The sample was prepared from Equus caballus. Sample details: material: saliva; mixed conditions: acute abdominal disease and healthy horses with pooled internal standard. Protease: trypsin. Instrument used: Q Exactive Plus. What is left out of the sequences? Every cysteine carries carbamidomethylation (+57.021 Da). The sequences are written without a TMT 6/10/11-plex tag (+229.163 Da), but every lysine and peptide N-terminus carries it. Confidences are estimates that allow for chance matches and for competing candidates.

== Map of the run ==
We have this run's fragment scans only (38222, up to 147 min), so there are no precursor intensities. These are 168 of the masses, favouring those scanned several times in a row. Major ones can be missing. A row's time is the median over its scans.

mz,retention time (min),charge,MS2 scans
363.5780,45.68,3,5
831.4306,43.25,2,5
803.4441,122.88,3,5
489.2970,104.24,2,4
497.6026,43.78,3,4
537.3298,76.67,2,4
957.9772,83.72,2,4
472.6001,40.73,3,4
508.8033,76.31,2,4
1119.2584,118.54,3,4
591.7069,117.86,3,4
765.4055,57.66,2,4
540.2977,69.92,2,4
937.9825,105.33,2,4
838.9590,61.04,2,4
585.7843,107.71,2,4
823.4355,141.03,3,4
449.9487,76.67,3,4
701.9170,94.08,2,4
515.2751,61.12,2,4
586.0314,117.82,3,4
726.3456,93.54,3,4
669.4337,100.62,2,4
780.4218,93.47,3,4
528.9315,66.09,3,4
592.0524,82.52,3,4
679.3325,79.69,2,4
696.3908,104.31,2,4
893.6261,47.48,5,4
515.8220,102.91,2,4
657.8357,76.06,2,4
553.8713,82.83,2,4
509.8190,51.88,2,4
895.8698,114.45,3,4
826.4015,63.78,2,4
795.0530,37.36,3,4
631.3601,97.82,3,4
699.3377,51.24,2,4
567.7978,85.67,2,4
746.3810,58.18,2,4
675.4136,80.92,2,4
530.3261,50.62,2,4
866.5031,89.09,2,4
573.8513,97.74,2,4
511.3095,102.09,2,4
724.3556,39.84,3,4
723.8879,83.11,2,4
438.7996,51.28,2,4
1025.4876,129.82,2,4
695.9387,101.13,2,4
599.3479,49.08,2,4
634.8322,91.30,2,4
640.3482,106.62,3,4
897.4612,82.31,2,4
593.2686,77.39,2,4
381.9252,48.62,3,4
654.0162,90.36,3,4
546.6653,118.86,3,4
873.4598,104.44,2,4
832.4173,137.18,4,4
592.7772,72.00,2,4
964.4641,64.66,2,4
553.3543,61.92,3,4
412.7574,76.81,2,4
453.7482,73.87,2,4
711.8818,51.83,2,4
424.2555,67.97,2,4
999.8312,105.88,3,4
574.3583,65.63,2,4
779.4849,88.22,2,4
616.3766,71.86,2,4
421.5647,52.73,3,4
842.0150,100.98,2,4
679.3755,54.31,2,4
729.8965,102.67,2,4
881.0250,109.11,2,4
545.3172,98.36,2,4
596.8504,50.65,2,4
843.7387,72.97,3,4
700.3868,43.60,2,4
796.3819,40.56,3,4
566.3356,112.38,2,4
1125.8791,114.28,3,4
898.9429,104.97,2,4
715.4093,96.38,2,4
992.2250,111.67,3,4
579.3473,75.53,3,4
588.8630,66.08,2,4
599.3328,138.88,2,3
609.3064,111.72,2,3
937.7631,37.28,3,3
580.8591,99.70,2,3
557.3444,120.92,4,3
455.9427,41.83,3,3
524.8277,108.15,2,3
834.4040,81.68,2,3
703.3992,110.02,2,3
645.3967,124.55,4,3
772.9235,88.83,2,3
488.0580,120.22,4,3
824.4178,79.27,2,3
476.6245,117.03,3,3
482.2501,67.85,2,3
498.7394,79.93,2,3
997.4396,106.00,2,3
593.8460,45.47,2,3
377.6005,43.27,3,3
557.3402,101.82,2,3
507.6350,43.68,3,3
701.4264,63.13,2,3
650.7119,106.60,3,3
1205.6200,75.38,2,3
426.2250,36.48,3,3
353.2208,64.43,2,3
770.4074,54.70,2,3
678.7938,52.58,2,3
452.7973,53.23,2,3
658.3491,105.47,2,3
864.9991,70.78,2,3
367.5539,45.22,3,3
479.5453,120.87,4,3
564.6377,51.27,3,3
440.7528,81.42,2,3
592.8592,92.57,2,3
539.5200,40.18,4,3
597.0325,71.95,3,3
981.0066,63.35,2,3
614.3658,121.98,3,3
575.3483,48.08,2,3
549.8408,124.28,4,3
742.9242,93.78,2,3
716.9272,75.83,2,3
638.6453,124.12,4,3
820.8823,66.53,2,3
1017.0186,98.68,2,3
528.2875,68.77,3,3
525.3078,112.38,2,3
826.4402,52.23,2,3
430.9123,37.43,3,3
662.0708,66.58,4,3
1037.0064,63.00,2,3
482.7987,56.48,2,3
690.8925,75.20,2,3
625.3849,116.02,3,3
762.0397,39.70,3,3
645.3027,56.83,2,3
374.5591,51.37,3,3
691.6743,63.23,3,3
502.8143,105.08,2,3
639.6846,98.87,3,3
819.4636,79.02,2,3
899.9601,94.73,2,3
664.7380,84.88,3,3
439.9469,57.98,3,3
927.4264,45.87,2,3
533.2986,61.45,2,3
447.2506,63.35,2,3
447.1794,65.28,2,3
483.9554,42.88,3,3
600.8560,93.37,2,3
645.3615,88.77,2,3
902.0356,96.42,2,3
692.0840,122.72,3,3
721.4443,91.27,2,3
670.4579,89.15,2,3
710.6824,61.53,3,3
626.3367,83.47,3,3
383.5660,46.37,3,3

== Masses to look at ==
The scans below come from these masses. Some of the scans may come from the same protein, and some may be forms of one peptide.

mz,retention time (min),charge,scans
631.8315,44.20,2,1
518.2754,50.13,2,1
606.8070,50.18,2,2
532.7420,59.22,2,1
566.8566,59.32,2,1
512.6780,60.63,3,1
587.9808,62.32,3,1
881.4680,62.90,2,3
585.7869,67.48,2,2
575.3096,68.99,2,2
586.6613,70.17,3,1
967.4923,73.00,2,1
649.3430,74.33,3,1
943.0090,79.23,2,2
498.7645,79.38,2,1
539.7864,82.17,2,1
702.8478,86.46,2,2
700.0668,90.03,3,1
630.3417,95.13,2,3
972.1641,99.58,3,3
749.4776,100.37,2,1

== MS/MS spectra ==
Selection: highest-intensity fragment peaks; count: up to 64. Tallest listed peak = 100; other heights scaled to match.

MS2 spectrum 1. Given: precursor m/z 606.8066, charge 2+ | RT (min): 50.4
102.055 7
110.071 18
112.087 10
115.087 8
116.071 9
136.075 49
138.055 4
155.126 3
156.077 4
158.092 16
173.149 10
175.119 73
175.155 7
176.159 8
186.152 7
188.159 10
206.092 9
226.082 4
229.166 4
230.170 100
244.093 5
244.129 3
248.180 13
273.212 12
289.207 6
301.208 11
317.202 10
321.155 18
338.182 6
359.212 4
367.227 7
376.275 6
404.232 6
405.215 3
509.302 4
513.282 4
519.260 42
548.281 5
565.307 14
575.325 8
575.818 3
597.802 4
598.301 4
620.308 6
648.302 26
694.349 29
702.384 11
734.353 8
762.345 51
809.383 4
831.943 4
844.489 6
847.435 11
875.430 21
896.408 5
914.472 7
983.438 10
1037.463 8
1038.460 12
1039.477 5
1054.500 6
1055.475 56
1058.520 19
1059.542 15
Peaks accounted for: 175.12: y1; 338.18: y2; 565.31: y4; 694.35: y5; 809.38: y6; 896.41: y7; 317.20: b1; 404.23: b2; 519.26: b3; 648.30: b4; 762.35: b5; 875.43: b6; 158.09: y1-NH3; 321.16: y2-NH3; 548.28: y4-NH3; 289.21: a1; 620.31: a4; 734.35: a5; 847.44: a6; 597.80: precursor-H2O²⁺; 226.08: internal-EN-H2O; 244.09: internal-EN; 102.06: Imm-E; 112.09: Imm-R-NH3; 136.08: Imm-Y; 230.17: tag ion; 598.30: precursor-H2O²⁺ M+1
Call: SSDENLYR
Confidence in the match: very high
Competing matches: none found

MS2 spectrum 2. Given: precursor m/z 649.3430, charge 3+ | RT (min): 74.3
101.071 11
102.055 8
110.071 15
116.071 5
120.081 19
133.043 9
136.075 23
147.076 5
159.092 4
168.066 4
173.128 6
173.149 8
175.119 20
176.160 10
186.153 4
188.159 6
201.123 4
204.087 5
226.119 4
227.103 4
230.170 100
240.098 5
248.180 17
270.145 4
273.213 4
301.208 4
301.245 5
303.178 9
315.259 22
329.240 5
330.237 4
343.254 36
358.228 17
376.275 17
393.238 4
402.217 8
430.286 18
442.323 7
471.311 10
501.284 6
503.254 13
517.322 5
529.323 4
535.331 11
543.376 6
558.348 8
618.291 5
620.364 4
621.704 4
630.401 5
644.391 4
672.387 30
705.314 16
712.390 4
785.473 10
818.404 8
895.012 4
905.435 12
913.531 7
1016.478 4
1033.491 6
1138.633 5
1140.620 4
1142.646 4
Peaks accounted for: 175.12: y1; 303.18: y2; 503.25: y4; 618.29: y5; 705.31: y6; 818.40: y7; 905.44: y8; 1033.49: y9; 358.23: b1; 471.31: b2; 558.35: b3; 672.39: b4; 785.47: b5; 913.53: b6; 1016.48: y9-NH3; 330.24: a1; 644.39: a4; 101.07: Imm-Q; 102.06: Imm-E; 230.17: tag ion
Call: QISNLQQSISDAEQR
Confidence in the match: very high
Competing matches: none found

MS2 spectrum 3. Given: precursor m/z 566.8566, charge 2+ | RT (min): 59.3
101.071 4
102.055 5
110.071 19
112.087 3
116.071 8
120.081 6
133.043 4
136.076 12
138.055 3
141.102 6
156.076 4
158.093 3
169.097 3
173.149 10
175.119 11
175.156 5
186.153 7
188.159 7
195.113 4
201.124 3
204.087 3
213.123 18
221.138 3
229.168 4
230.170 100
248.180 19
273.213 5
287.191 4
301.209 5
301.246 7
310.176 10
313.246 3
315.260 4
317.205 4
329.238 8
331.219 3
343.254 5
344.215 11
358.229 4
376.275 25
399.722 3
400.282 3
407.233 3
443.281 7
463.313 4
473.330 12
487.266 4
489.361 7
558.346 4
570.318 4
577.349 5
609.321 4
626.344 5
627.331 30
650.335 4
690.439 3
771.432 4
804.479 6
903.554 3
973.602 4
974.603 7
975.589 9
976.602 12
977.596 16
Peaks accounted for: 376.28: y1; 463.31: y2; 577.35: y4; 690.44: y5; 804.48: y6; 329.24: b1; 443.28: b2; 301.25: a1; 558.35: precursor-NH3²⁺; 230.17: tag ion
Call: VNLGGSK
Confidence in the match: moderate
Competing matches: none found

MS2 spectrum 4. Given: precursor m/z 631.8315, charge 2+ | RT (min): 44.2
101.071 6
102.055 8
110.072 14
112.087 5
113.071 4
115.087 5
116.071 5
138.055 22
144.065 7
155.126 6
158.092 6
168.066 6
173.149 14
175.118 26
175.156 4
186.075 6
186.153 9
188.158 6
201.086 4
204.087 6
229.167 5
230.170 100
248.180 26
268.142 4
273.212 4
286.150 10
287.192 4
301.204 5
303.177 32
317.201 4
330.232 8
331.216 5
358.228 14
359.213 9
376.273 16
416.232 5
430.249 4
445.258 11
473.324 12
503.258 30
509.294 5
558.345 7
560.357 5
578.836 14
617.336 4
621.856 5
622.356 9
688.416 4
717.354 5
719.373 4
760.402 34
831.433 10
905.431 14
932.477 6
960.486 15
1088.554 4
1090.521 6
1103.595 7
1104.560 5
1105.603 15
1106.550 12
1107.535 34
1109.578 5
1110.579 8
Compared with scan 2, this peptide measures about 683.36 Da lighter. Shared peaks include scan 2's b1, y1, y2, y4 and y8.
Peaks accounted for: 175.12: y1; 303.18: y2; 503.26: y4; 905.43: y8; 358.23: b1; 445.26: b2; 558.35: b3; 760.40: b5; 831.43: b6; 960.49: b7; 158.09: y1-NH3; 286.15: y2-NH3; 330.23: a1; 101.07: Imm-Q; 102.06: Imm-E; 112.09: Imm-R-NH3; 230.17: tag ion
Call: QSISDAEQR
Confidence in the match: very high
Competing matches: none found

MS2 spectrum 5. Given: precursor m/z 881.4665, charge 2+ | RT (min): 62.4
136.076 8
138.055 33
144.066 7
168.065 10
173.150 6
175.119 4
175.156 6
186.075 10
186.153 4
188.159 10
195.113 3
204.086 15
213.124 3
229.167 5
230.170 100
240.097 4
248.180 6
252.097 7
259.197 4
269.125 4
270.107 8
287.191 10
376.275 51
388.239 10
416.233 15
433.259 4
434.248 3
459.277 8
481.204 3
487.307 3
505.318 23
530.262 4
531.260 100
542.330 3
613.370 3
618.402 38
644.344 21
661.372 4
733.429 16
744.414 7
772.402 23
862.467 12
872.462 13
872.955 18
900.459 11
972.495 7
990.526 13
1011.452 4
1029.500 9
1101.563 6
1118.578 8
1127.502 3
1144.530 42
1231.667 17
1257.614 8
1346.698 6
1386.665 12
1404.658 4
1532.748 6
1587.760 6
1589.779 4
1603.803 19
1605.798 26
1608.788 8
Peaks accounted for: 376.28: y1; 505.32: y2; 618.40: y3; 733.43: y4; 862.47: y5; 990.53: y6; 1118.58: y7; 1231.67: y8; 1346.70: y9; 287.19: b1; 416.23: b2; 531.26: b3; 644.34: b4; 772.40: b5; 900.46: b6; 1029.50: b7; 1144.53: b8; 1257.61: b9; 1386.67: b10; 487.31: y2-H2O; 1101.56: y7-NH3; 1127.50: b8-NH3; 259.20: a1; 388.24: a2; 872.46: precursor-H2O²⁺; 872.96: precursor-NH3²⁺; 230.17: tag ion
Call: GEDIQQEDIEK
Confidence in the match: very high
Competing matches: none found

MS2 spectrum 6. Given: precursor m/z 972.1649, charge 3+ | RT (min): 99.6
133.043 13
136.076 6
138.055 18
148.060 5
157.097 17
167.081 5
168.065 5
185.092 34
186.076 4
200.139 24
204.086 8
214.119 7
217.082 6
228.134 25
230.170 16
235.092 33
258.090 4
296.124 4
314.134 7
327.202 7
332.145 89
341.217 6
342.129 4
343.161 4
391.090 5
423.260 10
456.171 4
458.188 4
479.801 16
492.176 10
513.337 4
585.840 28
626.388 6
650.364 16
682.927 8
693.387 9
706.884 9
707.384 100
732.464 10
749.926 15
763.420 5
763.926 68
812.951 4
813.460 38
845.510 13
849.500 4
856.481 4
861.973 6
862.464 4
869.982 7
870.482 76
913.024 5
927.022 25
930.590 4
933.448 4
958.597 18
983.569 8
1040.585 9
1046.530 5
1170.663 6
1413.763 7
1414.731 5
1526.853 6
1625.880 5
Peaks accounted for: 148.06: y1; 235.09: y2; 332.15: y3; 492.18: y4; 845.51: b3; 423.26: b3²⁺; 958.60: b4; 479.80: b4²⁺; 585.84: b6²⁺; 650.36: b7²⁺; 1413.76: b8; 707.38: b8²⁺; 1526.85: b9; 763.93: b9²⁺; 813.46: b10²⁺; 870.48: b11²⁺; 927.02: b12²⁺; 983.57: b13²⁺; 1040.59: b14²⁺; 217.08: y2-H2O; 314.13: y3-H2O; 861.97: b11-NH3²⁺; 157.10: internal-PS-CO; 167.08: internal-PS-H2O; 185.09: internal-PS; 200.14: internal-NI-CO; 214.12: internal-VN; 228.13: internal-NI; 258.09: internal-CP; 327.20: internal-NIV; 341.22: internal-NII; 342.13: internal-PDE; 343.16: internal-NID; 391.09: internal-DDC; 456.17: internal-PDEN; 458.19: internal-NIDD; 133.04: Imm-C(cam); 230.17: tag ion
Call: EKEIPDENIVNIINIDDCPSE
Confidence in the match: very high
Competing matches: none found

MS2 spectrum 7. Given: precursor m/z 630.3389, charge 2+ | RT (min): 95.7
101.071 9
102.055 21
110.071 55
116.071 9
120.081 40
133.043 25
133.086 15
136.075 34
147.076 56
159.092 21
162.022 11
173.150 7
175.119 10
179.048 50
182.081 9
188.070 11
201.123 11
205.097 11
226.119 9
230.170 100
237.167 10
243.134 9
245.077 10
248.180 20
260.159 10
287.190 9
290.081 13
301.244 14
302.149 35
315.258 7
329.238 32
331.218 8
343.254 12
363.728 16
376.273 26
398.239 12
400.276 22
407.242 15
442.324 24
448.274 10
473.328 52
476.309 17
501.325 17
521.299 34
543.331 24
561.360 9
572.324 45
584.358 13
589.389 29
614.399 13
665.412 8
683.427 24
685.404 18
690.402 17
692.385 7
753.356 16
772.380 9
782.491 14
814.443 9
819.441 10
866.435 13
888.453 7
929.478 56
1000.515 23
Peaks accounted for: 147.08: y1; 260.16: y2; 343.25: b1; 572.32: b3; 685.40: b4; 814.44: b5; 929.48: b6; 1000.52: b7; 243.13: y2-NH3; 315.26: a1; 101.07: Imm-Q; 102.06: Imm-E; 230.17: tag ion
Call: LNDLEDALQ
Confidence in the match: very high
Competing matches: none found

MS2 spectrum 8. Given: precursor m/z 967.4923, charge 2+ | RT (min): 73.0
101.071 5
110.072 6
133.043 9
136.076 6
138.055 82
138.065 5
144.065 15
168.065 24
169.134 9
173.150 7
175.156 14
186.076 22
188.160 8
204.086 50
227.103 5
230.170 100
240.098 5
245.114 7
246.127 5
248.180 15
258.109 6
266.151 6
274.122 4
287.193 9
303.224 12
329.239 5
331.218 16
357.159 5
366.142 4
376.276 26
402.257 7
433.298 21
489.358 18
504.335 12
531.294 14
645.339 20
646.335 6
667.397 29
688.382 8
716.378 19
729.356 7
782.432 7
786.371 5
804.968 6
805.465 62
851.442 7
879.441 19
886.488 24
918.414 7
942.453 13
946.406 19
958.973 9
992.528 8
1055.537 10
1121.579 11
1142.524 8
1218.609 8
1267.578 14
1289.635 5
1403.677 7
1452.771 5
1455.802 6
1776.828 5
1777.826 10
Peaks accounted for: 376.28: y1; 433.30: y2; 504.34: y3; 667.40: y4; 782.43: y5; 942.45: y6; 1055.54: y7; 1218.61: y8; 1289.64: y9; 1403.68: y10; 331.22: b1; 402.26: b2; 531.29: b3; 645.34: b4; 716.38: b5; 879.44: b6; 992.53: b7; 1267.58: b9; 303.22: a1; 688.38: a5; 851.44: a6; 958.97: precursor-NH3²⁺; 133.04: Imm-C(cam); 136.08: Imm-Y; 230.17: tag ion
Call: TAENAYICDYAGK
Confidence in the match: very high
Competing matches: none found

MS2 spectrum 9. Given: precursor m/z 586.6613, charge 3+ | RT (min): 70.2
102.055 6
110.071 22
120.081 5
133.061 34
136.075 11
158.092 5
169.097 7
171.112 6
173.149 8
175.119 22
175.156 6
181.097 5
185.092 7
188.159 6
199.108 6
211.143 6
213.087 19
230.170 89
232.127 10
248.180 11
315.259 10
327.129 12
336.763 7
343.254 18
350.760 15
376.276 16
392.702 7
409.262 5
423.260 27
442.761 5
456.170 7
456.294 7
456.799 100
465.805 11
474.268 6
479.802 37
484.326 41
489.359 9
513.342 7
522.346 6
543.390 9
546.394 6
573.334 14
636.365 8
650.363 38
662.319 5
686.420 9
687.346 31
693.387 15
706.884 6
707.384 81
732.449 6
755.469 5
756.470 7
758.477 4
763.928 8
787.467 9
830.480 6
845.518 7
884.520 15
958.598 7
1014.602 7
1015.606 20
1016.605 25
Against scan 6, the neutral mass is about 1156.51 Da lighter. Recurring here: scan 6's b3, b3²⁺, b4, b4²⁺, b7²⁺, b8²⁺ and b9²⁺.
Peaks accounted for: 133.06: y1; 232.13: y2; 845.52: b3; 423.26: b3²⁺; 958.60: b4; 479.80: b4²⁺; 650.36: b7²⁺; 707.38: b8²⁺; 763.93: b9²⁺; 456.17: internal-PDEN; 102.06: Imm-E; 230.17: tag ion
Call: EKEIPDENIVN
Confidence in the match: very high
Competing matches: none found

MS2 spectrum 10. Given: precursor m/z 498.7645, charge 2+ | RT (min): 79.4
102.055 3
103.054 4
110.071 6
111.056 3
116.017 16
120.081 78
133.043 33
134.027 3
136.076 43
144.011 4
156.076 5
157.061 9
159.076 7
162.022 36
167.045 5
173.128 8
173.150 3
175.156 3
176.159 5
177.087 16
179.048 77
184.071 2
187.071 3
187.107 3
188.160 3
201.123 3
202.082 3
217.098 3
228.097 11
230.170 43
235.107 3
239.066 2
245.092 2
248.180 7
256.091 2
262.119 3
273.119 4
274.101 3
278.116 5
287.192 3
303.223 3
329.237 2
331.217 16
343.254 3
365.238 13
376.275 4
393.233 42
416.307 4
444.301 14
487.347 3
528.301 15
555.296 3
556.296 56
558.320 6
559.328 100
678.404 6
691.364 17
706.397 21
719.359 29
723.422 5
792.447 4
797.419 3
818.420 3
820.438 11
Peaks accounted for: 177.09: y2; 331.22: b1; 444.30: b2; 559.33: b3; 706.40: b4; 820.44: b5; 159.08: y2-H2O; 273.12: y3-H2O; 274.10: y3-NH3; 303.22: a1; 416.31: a2; 678.40: a4; 792.45: a5; 120.08: Imm-F; 230.17: tag ion
Call: TLDFNSA
Confidence in the match: high
Competing matches: none found

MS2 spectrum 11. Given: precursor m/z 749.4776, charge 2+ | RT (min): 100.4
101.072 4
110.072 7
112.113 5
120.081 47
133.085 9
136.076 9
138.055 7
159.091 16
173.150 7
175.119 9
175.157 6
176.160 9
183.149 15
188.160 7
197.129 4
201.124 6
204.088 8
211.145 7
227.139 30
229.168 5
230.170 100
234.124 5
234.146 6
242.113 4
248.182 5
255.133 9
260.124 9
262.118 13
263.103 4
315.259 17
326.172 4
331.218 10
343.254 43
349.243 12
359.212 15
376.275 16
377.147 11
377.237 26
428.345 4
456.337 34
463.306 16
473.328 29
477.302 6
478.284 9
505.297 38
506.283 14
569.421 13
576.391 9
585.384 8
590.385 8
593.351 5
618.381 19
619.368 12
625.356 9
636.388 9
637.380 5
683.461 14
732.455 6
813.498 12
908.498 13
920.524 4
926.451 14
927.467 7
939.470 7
Peaks accounted for: 376.28: y1; 473.33: y2; 683.46: y4; 343.25: b1; 456.34: b2; 585.38: b3; 813.50: b5; 315.26: a1; 428.35: a2; 326.17: internal-LDP; 230.17: tag ion
Call: LLELDPLPK isolated at M+2
Confidence in the match: high
Competing matches: none found

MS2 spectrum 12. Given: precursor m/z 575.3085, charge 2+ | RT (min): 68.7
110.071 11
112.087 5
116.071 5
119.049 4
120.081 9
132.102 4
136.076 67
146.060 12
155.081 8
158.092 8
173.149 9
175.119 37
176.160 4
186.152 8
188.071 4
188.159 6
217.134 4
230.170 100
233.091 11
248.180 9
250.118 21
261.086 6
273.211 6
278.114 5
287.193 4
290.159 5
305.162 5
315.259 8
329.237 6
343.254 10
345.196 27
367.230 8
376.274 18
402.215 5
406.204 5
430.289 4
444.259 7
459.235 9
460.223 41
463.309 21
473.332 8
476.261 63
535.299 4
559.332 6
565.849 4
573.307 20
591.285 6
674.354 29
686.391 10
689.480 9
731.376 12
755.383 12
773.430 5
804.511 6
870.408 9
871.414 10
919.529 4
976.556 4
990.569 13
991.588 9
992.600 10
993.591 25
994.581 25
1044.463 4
Peaks accounted for: 175.12: y1; 476.26: y4; 591.29: y5; 343.25: b1; 430.29: b2; 559.33: b3; 674.35: b4; 731.38: b5; 158.09: y1-NH3; 305.16: y2-NH3; 402.22: y3-NH3; 459.24: y4-NH3; 315.26: a1; 112.09: Imm-R-NH3; 120.08: Imm-F; 230.17: tag ion
Call: LSEN(+0.98)GPFR
Confidence in the match: very high
Competing matches: none found

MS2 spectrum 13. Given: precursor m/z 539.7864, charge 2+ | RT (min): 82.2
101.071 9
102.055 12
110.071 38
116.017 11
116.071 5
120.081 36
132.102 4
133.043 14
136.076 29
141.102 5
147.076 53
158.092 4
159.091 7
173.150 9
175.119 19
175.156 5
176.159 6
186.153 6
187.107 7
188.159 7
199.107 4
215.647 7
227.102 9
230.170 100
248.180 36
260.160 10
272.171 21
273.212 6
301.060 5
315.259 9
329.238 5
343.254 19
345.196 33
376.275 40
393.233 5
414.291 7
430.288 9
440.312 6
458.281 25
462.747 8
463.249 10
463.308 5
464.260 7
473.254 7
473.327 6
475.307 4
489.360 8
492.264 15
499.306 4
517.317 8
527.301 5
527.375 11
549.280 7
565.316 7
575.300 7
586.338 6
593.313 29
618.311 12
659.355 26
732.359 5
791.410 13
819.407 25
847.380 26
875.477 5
Peaks accounted for: 147.08: y1; 260.16: y2; 345.20: b1; 492.26: b2; 593.31: b3; 819.41: b5; 575.30: b3-H2O; 565.32: a3; 791.41: a5; 101.07: Imm-Q; 102.06: Imm-E; 120.08: Imm-F; 230.17: tag ion
Call: DFTPELQ
Confidence in the match: high
Competing matches: none found

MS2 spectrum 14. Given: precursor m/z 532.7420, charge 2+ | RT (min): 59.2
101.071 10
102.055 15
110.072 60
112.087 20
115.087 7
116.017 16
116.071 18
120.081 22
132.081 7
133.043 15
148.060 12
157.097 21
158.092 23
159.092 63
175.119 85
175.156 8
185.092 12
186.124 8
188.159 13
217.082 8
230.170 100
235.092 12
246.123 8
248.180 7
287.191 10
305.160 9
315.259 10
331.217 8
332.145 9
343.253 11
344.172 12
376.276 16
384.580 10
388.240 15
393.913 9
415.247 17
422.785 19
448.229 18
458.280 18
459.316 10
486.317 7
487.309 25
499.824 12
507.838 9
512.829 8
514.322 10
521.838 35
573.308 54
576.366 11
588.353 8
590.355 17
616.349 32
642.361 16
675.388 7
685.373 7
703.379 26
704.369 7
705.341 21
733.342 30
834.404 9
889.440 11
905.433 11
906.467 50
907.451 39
Against scan 6, this peptide measures about 1850.00 Da lighter. Recurring here: scan 6's y1, y2 and y3.
Peaks accounted for: 148.06: y1; 235.09: y2; 332.15: y3; 343.25: b1; 458.28: b2; 573.31: b3; 733.34: b4; 217.08: y2-H2O; 315.26: a1; 705.34: a4; 102.06: Imm-E; 133.04: Imm-C(cam); 230.17: tag ion
Call: IDDCPSE
Confidence in the match: moderate
Competing matches: none found

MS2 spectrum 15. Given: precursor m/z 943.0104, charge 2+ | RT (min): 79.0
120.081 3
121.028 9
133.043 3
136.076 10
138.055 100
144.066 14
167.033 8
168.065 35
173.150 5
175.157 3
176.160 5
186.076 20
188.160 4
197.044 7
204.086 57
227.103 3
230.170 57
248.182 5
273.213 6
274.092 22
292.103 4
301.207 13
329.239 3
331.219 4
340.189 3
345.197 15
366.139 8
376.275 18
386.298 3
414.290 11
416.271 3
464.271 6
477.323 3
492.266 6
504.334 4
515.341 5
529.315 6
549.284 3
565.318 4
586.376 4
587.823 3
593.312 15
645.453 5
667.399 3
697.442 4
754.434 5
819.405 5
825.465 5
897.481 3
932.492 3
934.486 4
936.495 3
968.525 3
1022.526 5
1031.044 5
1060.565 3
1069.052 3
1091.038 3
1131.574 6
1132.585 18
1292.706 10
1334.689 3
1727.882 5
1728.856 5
Compared with scan 13, the neutral mass is about 806.45 Da heavier. Shared peaks include scan 13's b1, b2, b3 and b5.
Peaks accounted for: 376.28: y1; 504.33: y2; 667.40: y3; 754.43: y4; 825.47: y5; 1292.71: y9; 345.20: b1; 492.27: b2; 593.31: b3; 819.41: b5; 932.49: b6; 1131.57: b8; 936.50: y6-NH3; 464.27: a2; 565.32: a3; 934.49: precursor-NH3²⁺; 340.19: internal-PEL; 120.08: Imm-F; 136.08: Imm-Y; 230.17: tag ion
Call: DFTPELQASYQK
Confidence in the match: very high
Competing matches: none found

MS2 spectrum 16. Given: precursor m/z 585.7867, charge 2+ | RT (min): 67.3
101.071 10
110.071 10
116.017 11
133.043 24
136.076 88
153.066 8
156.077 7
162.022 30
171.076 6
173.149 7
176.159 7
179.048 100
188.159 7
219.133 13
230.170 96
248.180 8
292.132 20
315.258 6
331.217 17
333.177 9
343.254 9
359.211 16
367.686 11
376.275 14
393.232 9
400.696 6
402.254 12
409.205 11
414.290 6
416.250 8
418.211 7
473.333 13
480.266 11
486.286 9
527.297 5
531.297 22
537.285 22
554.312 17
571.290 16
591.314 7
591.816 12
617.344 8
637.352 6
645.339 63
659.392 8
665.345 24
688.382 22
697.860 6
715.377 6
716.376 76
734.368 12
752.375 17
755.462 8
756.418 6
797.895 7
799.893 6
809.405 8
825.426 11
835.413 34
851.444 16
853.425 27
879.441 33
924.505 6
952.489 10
Relative to scan 8, the neutral mass is about 763.41 Da lighter. The peaks in common include scan 8's b1, b2, b3, b4, b5 and b6. Moved by the same mass: that scan's y6 to 179.05 (y1 here), y7 to 292.13 (y2 here).
Peaks accounted for: 179.05: y1; 292.13: y2; 331.22: b1; 402.25: b2; 531.30: b3; 645.34: b4; 716.38: b5; 879.44: b6; 617.34: a4; 688.38: a5; 851.44: a6; 133.04: Imm-C(cam); 136.08: Imm-Y; 230.17: tag ion
Call: TAENAYIC
Confidence in the match: very high
Competing matches: none found

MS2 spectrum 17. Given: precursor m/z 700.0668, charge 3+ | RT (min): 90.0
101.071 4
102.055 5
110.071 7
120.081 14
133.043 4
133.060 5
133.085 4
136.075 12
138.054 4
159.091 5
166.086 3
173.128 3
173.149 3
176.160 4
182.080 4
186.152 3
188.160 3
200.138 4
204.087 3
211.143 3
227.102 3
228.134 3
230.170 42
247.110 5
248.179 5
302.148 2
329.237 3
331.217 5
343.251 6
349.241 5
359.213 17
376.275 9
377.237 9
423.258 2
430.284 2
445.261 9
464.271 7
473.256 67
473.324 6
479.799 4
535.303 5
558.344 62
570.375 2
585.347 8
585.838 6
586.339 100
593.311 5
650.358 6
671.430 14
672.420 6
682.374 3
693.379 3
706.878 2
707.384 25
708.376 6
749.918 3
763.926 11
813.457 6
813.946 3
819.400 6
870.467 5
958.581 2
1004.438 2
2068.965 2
Against scan 9, this peptide measures about 340.22 Da heavier. The peaks in common include that scan's b3²⁺, b4, b4²⁺, b7²⁺, b8²⁺, b9²⁺ and y1.
Peaks accounted for: 133.06: y1; 359.21: b1; 423.26: b3²⁺; 958.58: b4; 479.80: b4²⁺; 585.84: b6²⁺; 650.36: b7²⁺; 707.38: b8²⁺; 763.93: b9²⁺; 813.46: b10²⁺; 870.47: b11²⁺; 228.13: y2-H2O; 331.22: a1; 102.06: Imm-E; 230.17: tag ion
Call: EKEIPDENIVNIIN
Confidence in the match: very high
Competing matches: none found

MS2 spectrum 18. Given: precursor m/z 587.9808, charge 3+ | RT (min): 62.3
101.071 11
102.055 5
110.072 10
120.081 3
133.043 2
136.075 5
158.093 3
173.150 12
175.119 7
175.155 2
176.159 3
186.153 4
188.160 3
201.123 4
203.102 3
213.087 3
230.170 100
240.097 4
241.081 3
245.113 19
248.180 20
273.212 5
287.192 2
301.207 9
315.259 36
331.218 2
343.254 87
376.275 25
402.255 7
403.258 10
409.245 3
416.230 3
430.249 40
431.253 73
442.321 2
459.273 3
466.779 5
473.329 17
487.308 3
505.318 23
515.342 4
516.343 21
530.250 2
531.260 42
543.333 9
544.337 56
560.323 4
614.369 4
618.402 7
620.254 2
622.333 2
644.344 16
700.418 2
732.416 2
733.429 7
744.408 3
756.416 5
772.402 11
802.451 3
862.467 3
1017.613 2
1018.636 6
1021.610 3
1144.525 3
Same neutral mass as scan 5, in a different charge state and at about the same time. Shared peaks include that scan's b4, b5, b8, y1, y2, y3, y4 and y5.
Peaks accounted for: 376.28: y1; 505.32: y2; 618.40: y3; 733.43: y4; 862.47: y5; 287.19: b1; 416.23: b2; 531.26: b3; 644.34: b4; 772.40: b5; 1144.53: b8; 487.31: y2-H2O; 744.41: a5; 101.07: Imm-Q; 102.06: Imm-E; 230.17: tag ion
Call: GEDIQQEDIEK
Confidence in the match: very high
Competing matches: none found

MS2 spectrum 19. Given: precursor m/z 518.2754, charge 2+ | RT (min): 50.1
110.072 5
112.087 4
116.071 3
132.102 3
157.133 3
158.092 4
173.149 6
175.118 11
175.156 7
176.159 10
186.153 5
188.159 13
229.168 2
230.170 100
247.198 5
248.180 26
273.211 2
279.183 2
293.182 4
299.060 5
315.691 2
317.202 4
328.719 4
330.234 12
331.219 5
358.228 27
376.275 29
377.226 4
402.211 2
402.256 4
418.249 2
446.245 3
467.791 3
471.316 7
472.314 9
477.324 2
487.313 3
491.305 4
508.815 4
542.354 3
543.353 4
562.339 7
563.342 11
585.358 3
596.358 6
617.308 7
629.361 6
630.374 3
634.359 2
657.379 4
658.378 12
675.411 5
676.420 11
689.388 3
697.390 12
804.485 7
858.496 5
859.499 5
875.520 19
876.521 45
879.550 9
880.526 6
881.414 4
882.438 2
Peaks accounted for: 175.12: y1; 317.20: b1; 446.25: b2; 617.31: b4; 158.09: y1-NH3; 402.21: y3-NH3; 418.25: a2; 112.09: Imm-R-NH3; 230.17: tag ion
Call: SENGPFR
Confidence in the match: low
Competing matches: none found

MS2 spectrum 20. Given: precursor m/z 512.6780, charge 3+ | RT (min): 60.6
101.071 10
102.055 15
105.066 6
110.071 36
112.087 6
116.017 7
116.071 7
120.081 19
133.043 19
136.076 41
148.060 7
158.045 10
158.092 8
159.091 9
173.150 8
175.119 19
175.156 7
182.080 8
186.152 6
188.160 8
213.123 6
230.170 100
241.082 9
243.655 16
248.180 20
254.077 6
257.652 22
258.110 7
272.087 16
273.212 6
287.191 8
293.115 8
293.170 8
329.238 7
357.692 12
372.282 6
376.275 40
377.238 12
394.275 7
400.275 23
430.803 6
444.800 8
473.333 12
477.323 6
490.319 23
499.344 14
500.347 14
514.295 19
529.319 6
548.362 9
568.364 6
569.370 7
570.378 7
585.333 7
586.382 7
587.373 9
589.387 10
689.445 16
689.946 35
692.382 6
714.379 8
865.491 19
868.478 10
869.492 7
Peaks accounted for: 376.28: y1; 477.32: y2; 548.36: y3; 394.28: b3²⁺; 444.80: b4²⁺; 230.17: tag ion
Call: KLSTVATK isolated at M+1
Confidence in the match: moderate
Competing matches: none found

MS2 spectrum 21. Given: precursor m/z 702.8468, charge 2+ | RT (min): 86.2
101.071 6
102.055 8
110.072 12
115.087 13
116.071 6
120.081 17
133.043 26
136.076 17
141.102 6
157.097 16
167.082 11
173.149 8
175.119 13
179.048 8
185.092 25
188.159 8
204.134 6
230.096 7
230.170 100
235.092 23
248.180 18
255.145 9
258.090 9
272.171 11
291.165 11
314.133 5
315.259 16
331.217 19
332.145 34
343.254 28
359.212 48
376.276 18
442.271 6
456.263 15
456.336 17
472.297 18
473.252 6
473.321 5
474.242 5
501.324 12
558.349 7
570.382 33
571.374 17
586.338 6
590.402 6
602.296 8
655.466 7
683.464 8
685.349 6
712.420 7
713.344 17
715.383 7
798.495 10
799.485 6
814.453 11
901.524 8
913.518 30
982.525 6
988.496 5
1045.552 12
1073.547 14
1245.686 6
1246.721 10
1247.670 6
Peaks accounted for: 235.09: y2; 332.15: y3; 343.25: b1; 456.34: b2; 570.38: b3; 683.46: b4; 798.50: b5; 913.52: b6; 1073.55: b7; 314.13: y3-H2O; 315.26: a1; 655.47: a4; 1045.55: a7; 102.06: Imm-E; 133.04: Imm-C(cam); 230.17: tag ion
Call: IINIDDCPSE
Confidence in the match: very high
Competing matches: none found

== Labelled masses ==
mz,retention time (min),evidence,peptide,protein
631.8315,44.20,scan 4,QSISDAEQR,"KRT1 of Homo sapiens (or a close relative), a contaminant"
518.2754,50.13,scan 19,SENGPFR (only a guess),"Lipocalin/cytosolic fatty-acid binding domain-containing protein (A0A9L0T441), if the peptide is right"
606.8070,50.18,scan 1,SSDENLYR,Uncharacterized protein (A0A9L0TAT0)
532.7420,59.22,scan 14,IDDCPSE (uncertain),"Lipocalin/cytosolic fatty-acid binding domain-containing protein (A0A9L0T441), if the peptide is right"
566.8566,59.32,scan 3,VNLGGSK (uncertain),"KRT1 of Homo sapiens (or a close relative), a contaminant, if the peptide is right"
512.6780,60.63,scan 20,KLSTVATK isolated at M+1 (uncertain),"Lipocalin/cytosolic fatty-acid binding domain-containing protein (A0A9L0T441), if the peptide is right"
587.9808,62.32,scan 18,GEDIQQEDIEK,Lipocalin/cytosolic fatty-acid binding domain-containing protein (A0A9L0T441)
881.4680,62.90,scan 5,GEDIQQEDIEK,Lipocalin/cytosolic fatty-acid binding domain-containing protein (A0A9L0T441)
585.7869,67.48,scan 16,TAENAYIC,Lipocalin/cytosolic fatty-acid binding domain-containing protein (A0A9L0T441)
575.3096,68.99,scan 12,LSEN(+0.98)GPFR,Lipocalin/cytosolic fatty-acid binding domain-containing protein (A0A9L0T441)
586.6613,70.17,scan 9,EKEIPDENIVN,Lipocalin/cytosolic fatty-acid binding domain-containing protein (A0A9L0T441)
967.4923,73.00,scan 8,TAENAYICDYAGK,Lipocalin/cytosolic fatty-acid binding domain-containing protein (A0A9L0T441)
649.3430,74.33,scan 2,QISNLQQSISDAEQR,"KRT1 of Homo sapiens (or a close relative), a contaminant"
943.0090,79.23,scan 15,DFTPELQASYQK,HBB (or a close relative)
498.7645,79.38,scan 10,TLDFNSA,Lipocalin/cytosolic fatty-acid binding domain-containing protein (A0A9L0T441)
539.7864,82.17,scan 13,DFTPELQ,HBB (or a close relative)
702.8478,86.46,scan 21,IINIDDCPSE,Lipocalin/cytosolic fatty-acid binding domain-containing protein (A0A9L0T441)
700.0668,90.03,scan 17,EKEIPDENIVNIIN,Lipocalin/cytosolic fatty-acid binding domain-containing protein (A0A9L0T441)
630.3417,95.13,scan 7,LNDLEDALQ,"KRT1 of Homo sapiens (or a close relative), a contaminant"
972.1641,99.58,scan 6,EKEIPDENIVNIINIDDCPSE,Lipocalin/cytosolic fatty-acid binding domain-containing protein (A0A9L0T441)
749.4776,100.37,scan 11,LLELDPLPK isolated at M+2,Uncharacterized protein (A0A9L0TAT0)

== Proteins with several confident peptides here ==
- Scans 1 and 11: 2 peptides of Uncharacterized protein (A0A9L0TAT0). These scans cover residues 102-118 of its 210 residues.
- Scans 2, 4 and 7: 3 peptides of Keratin, type II cytoskeletal 1 (KRT1, P04264, Homo sapiens), a common contaminant. These scans cover residues 418-432 and 444-452 of its 644 residues. Scan 3 may belong here too.
- Scans 5, 6, 8, 9, 10, 12, 16, 17, 18 and 21: 9 peptides of Lipocalin/cytosolic fatty-acid binding domain-containing protein (LOC106781327, A0A9L0T441). These scans cover residues 77-84, 89-95, 121-133, 169-179 and 186-206 of its 206 residues. Scans 14, 19 and 20 may belong here too.
- Scans 13 and 15: 2 peptides of Hemoglobin subunit beta (HBB, P02062). These scans cover residues 121-132 of its 146 residues.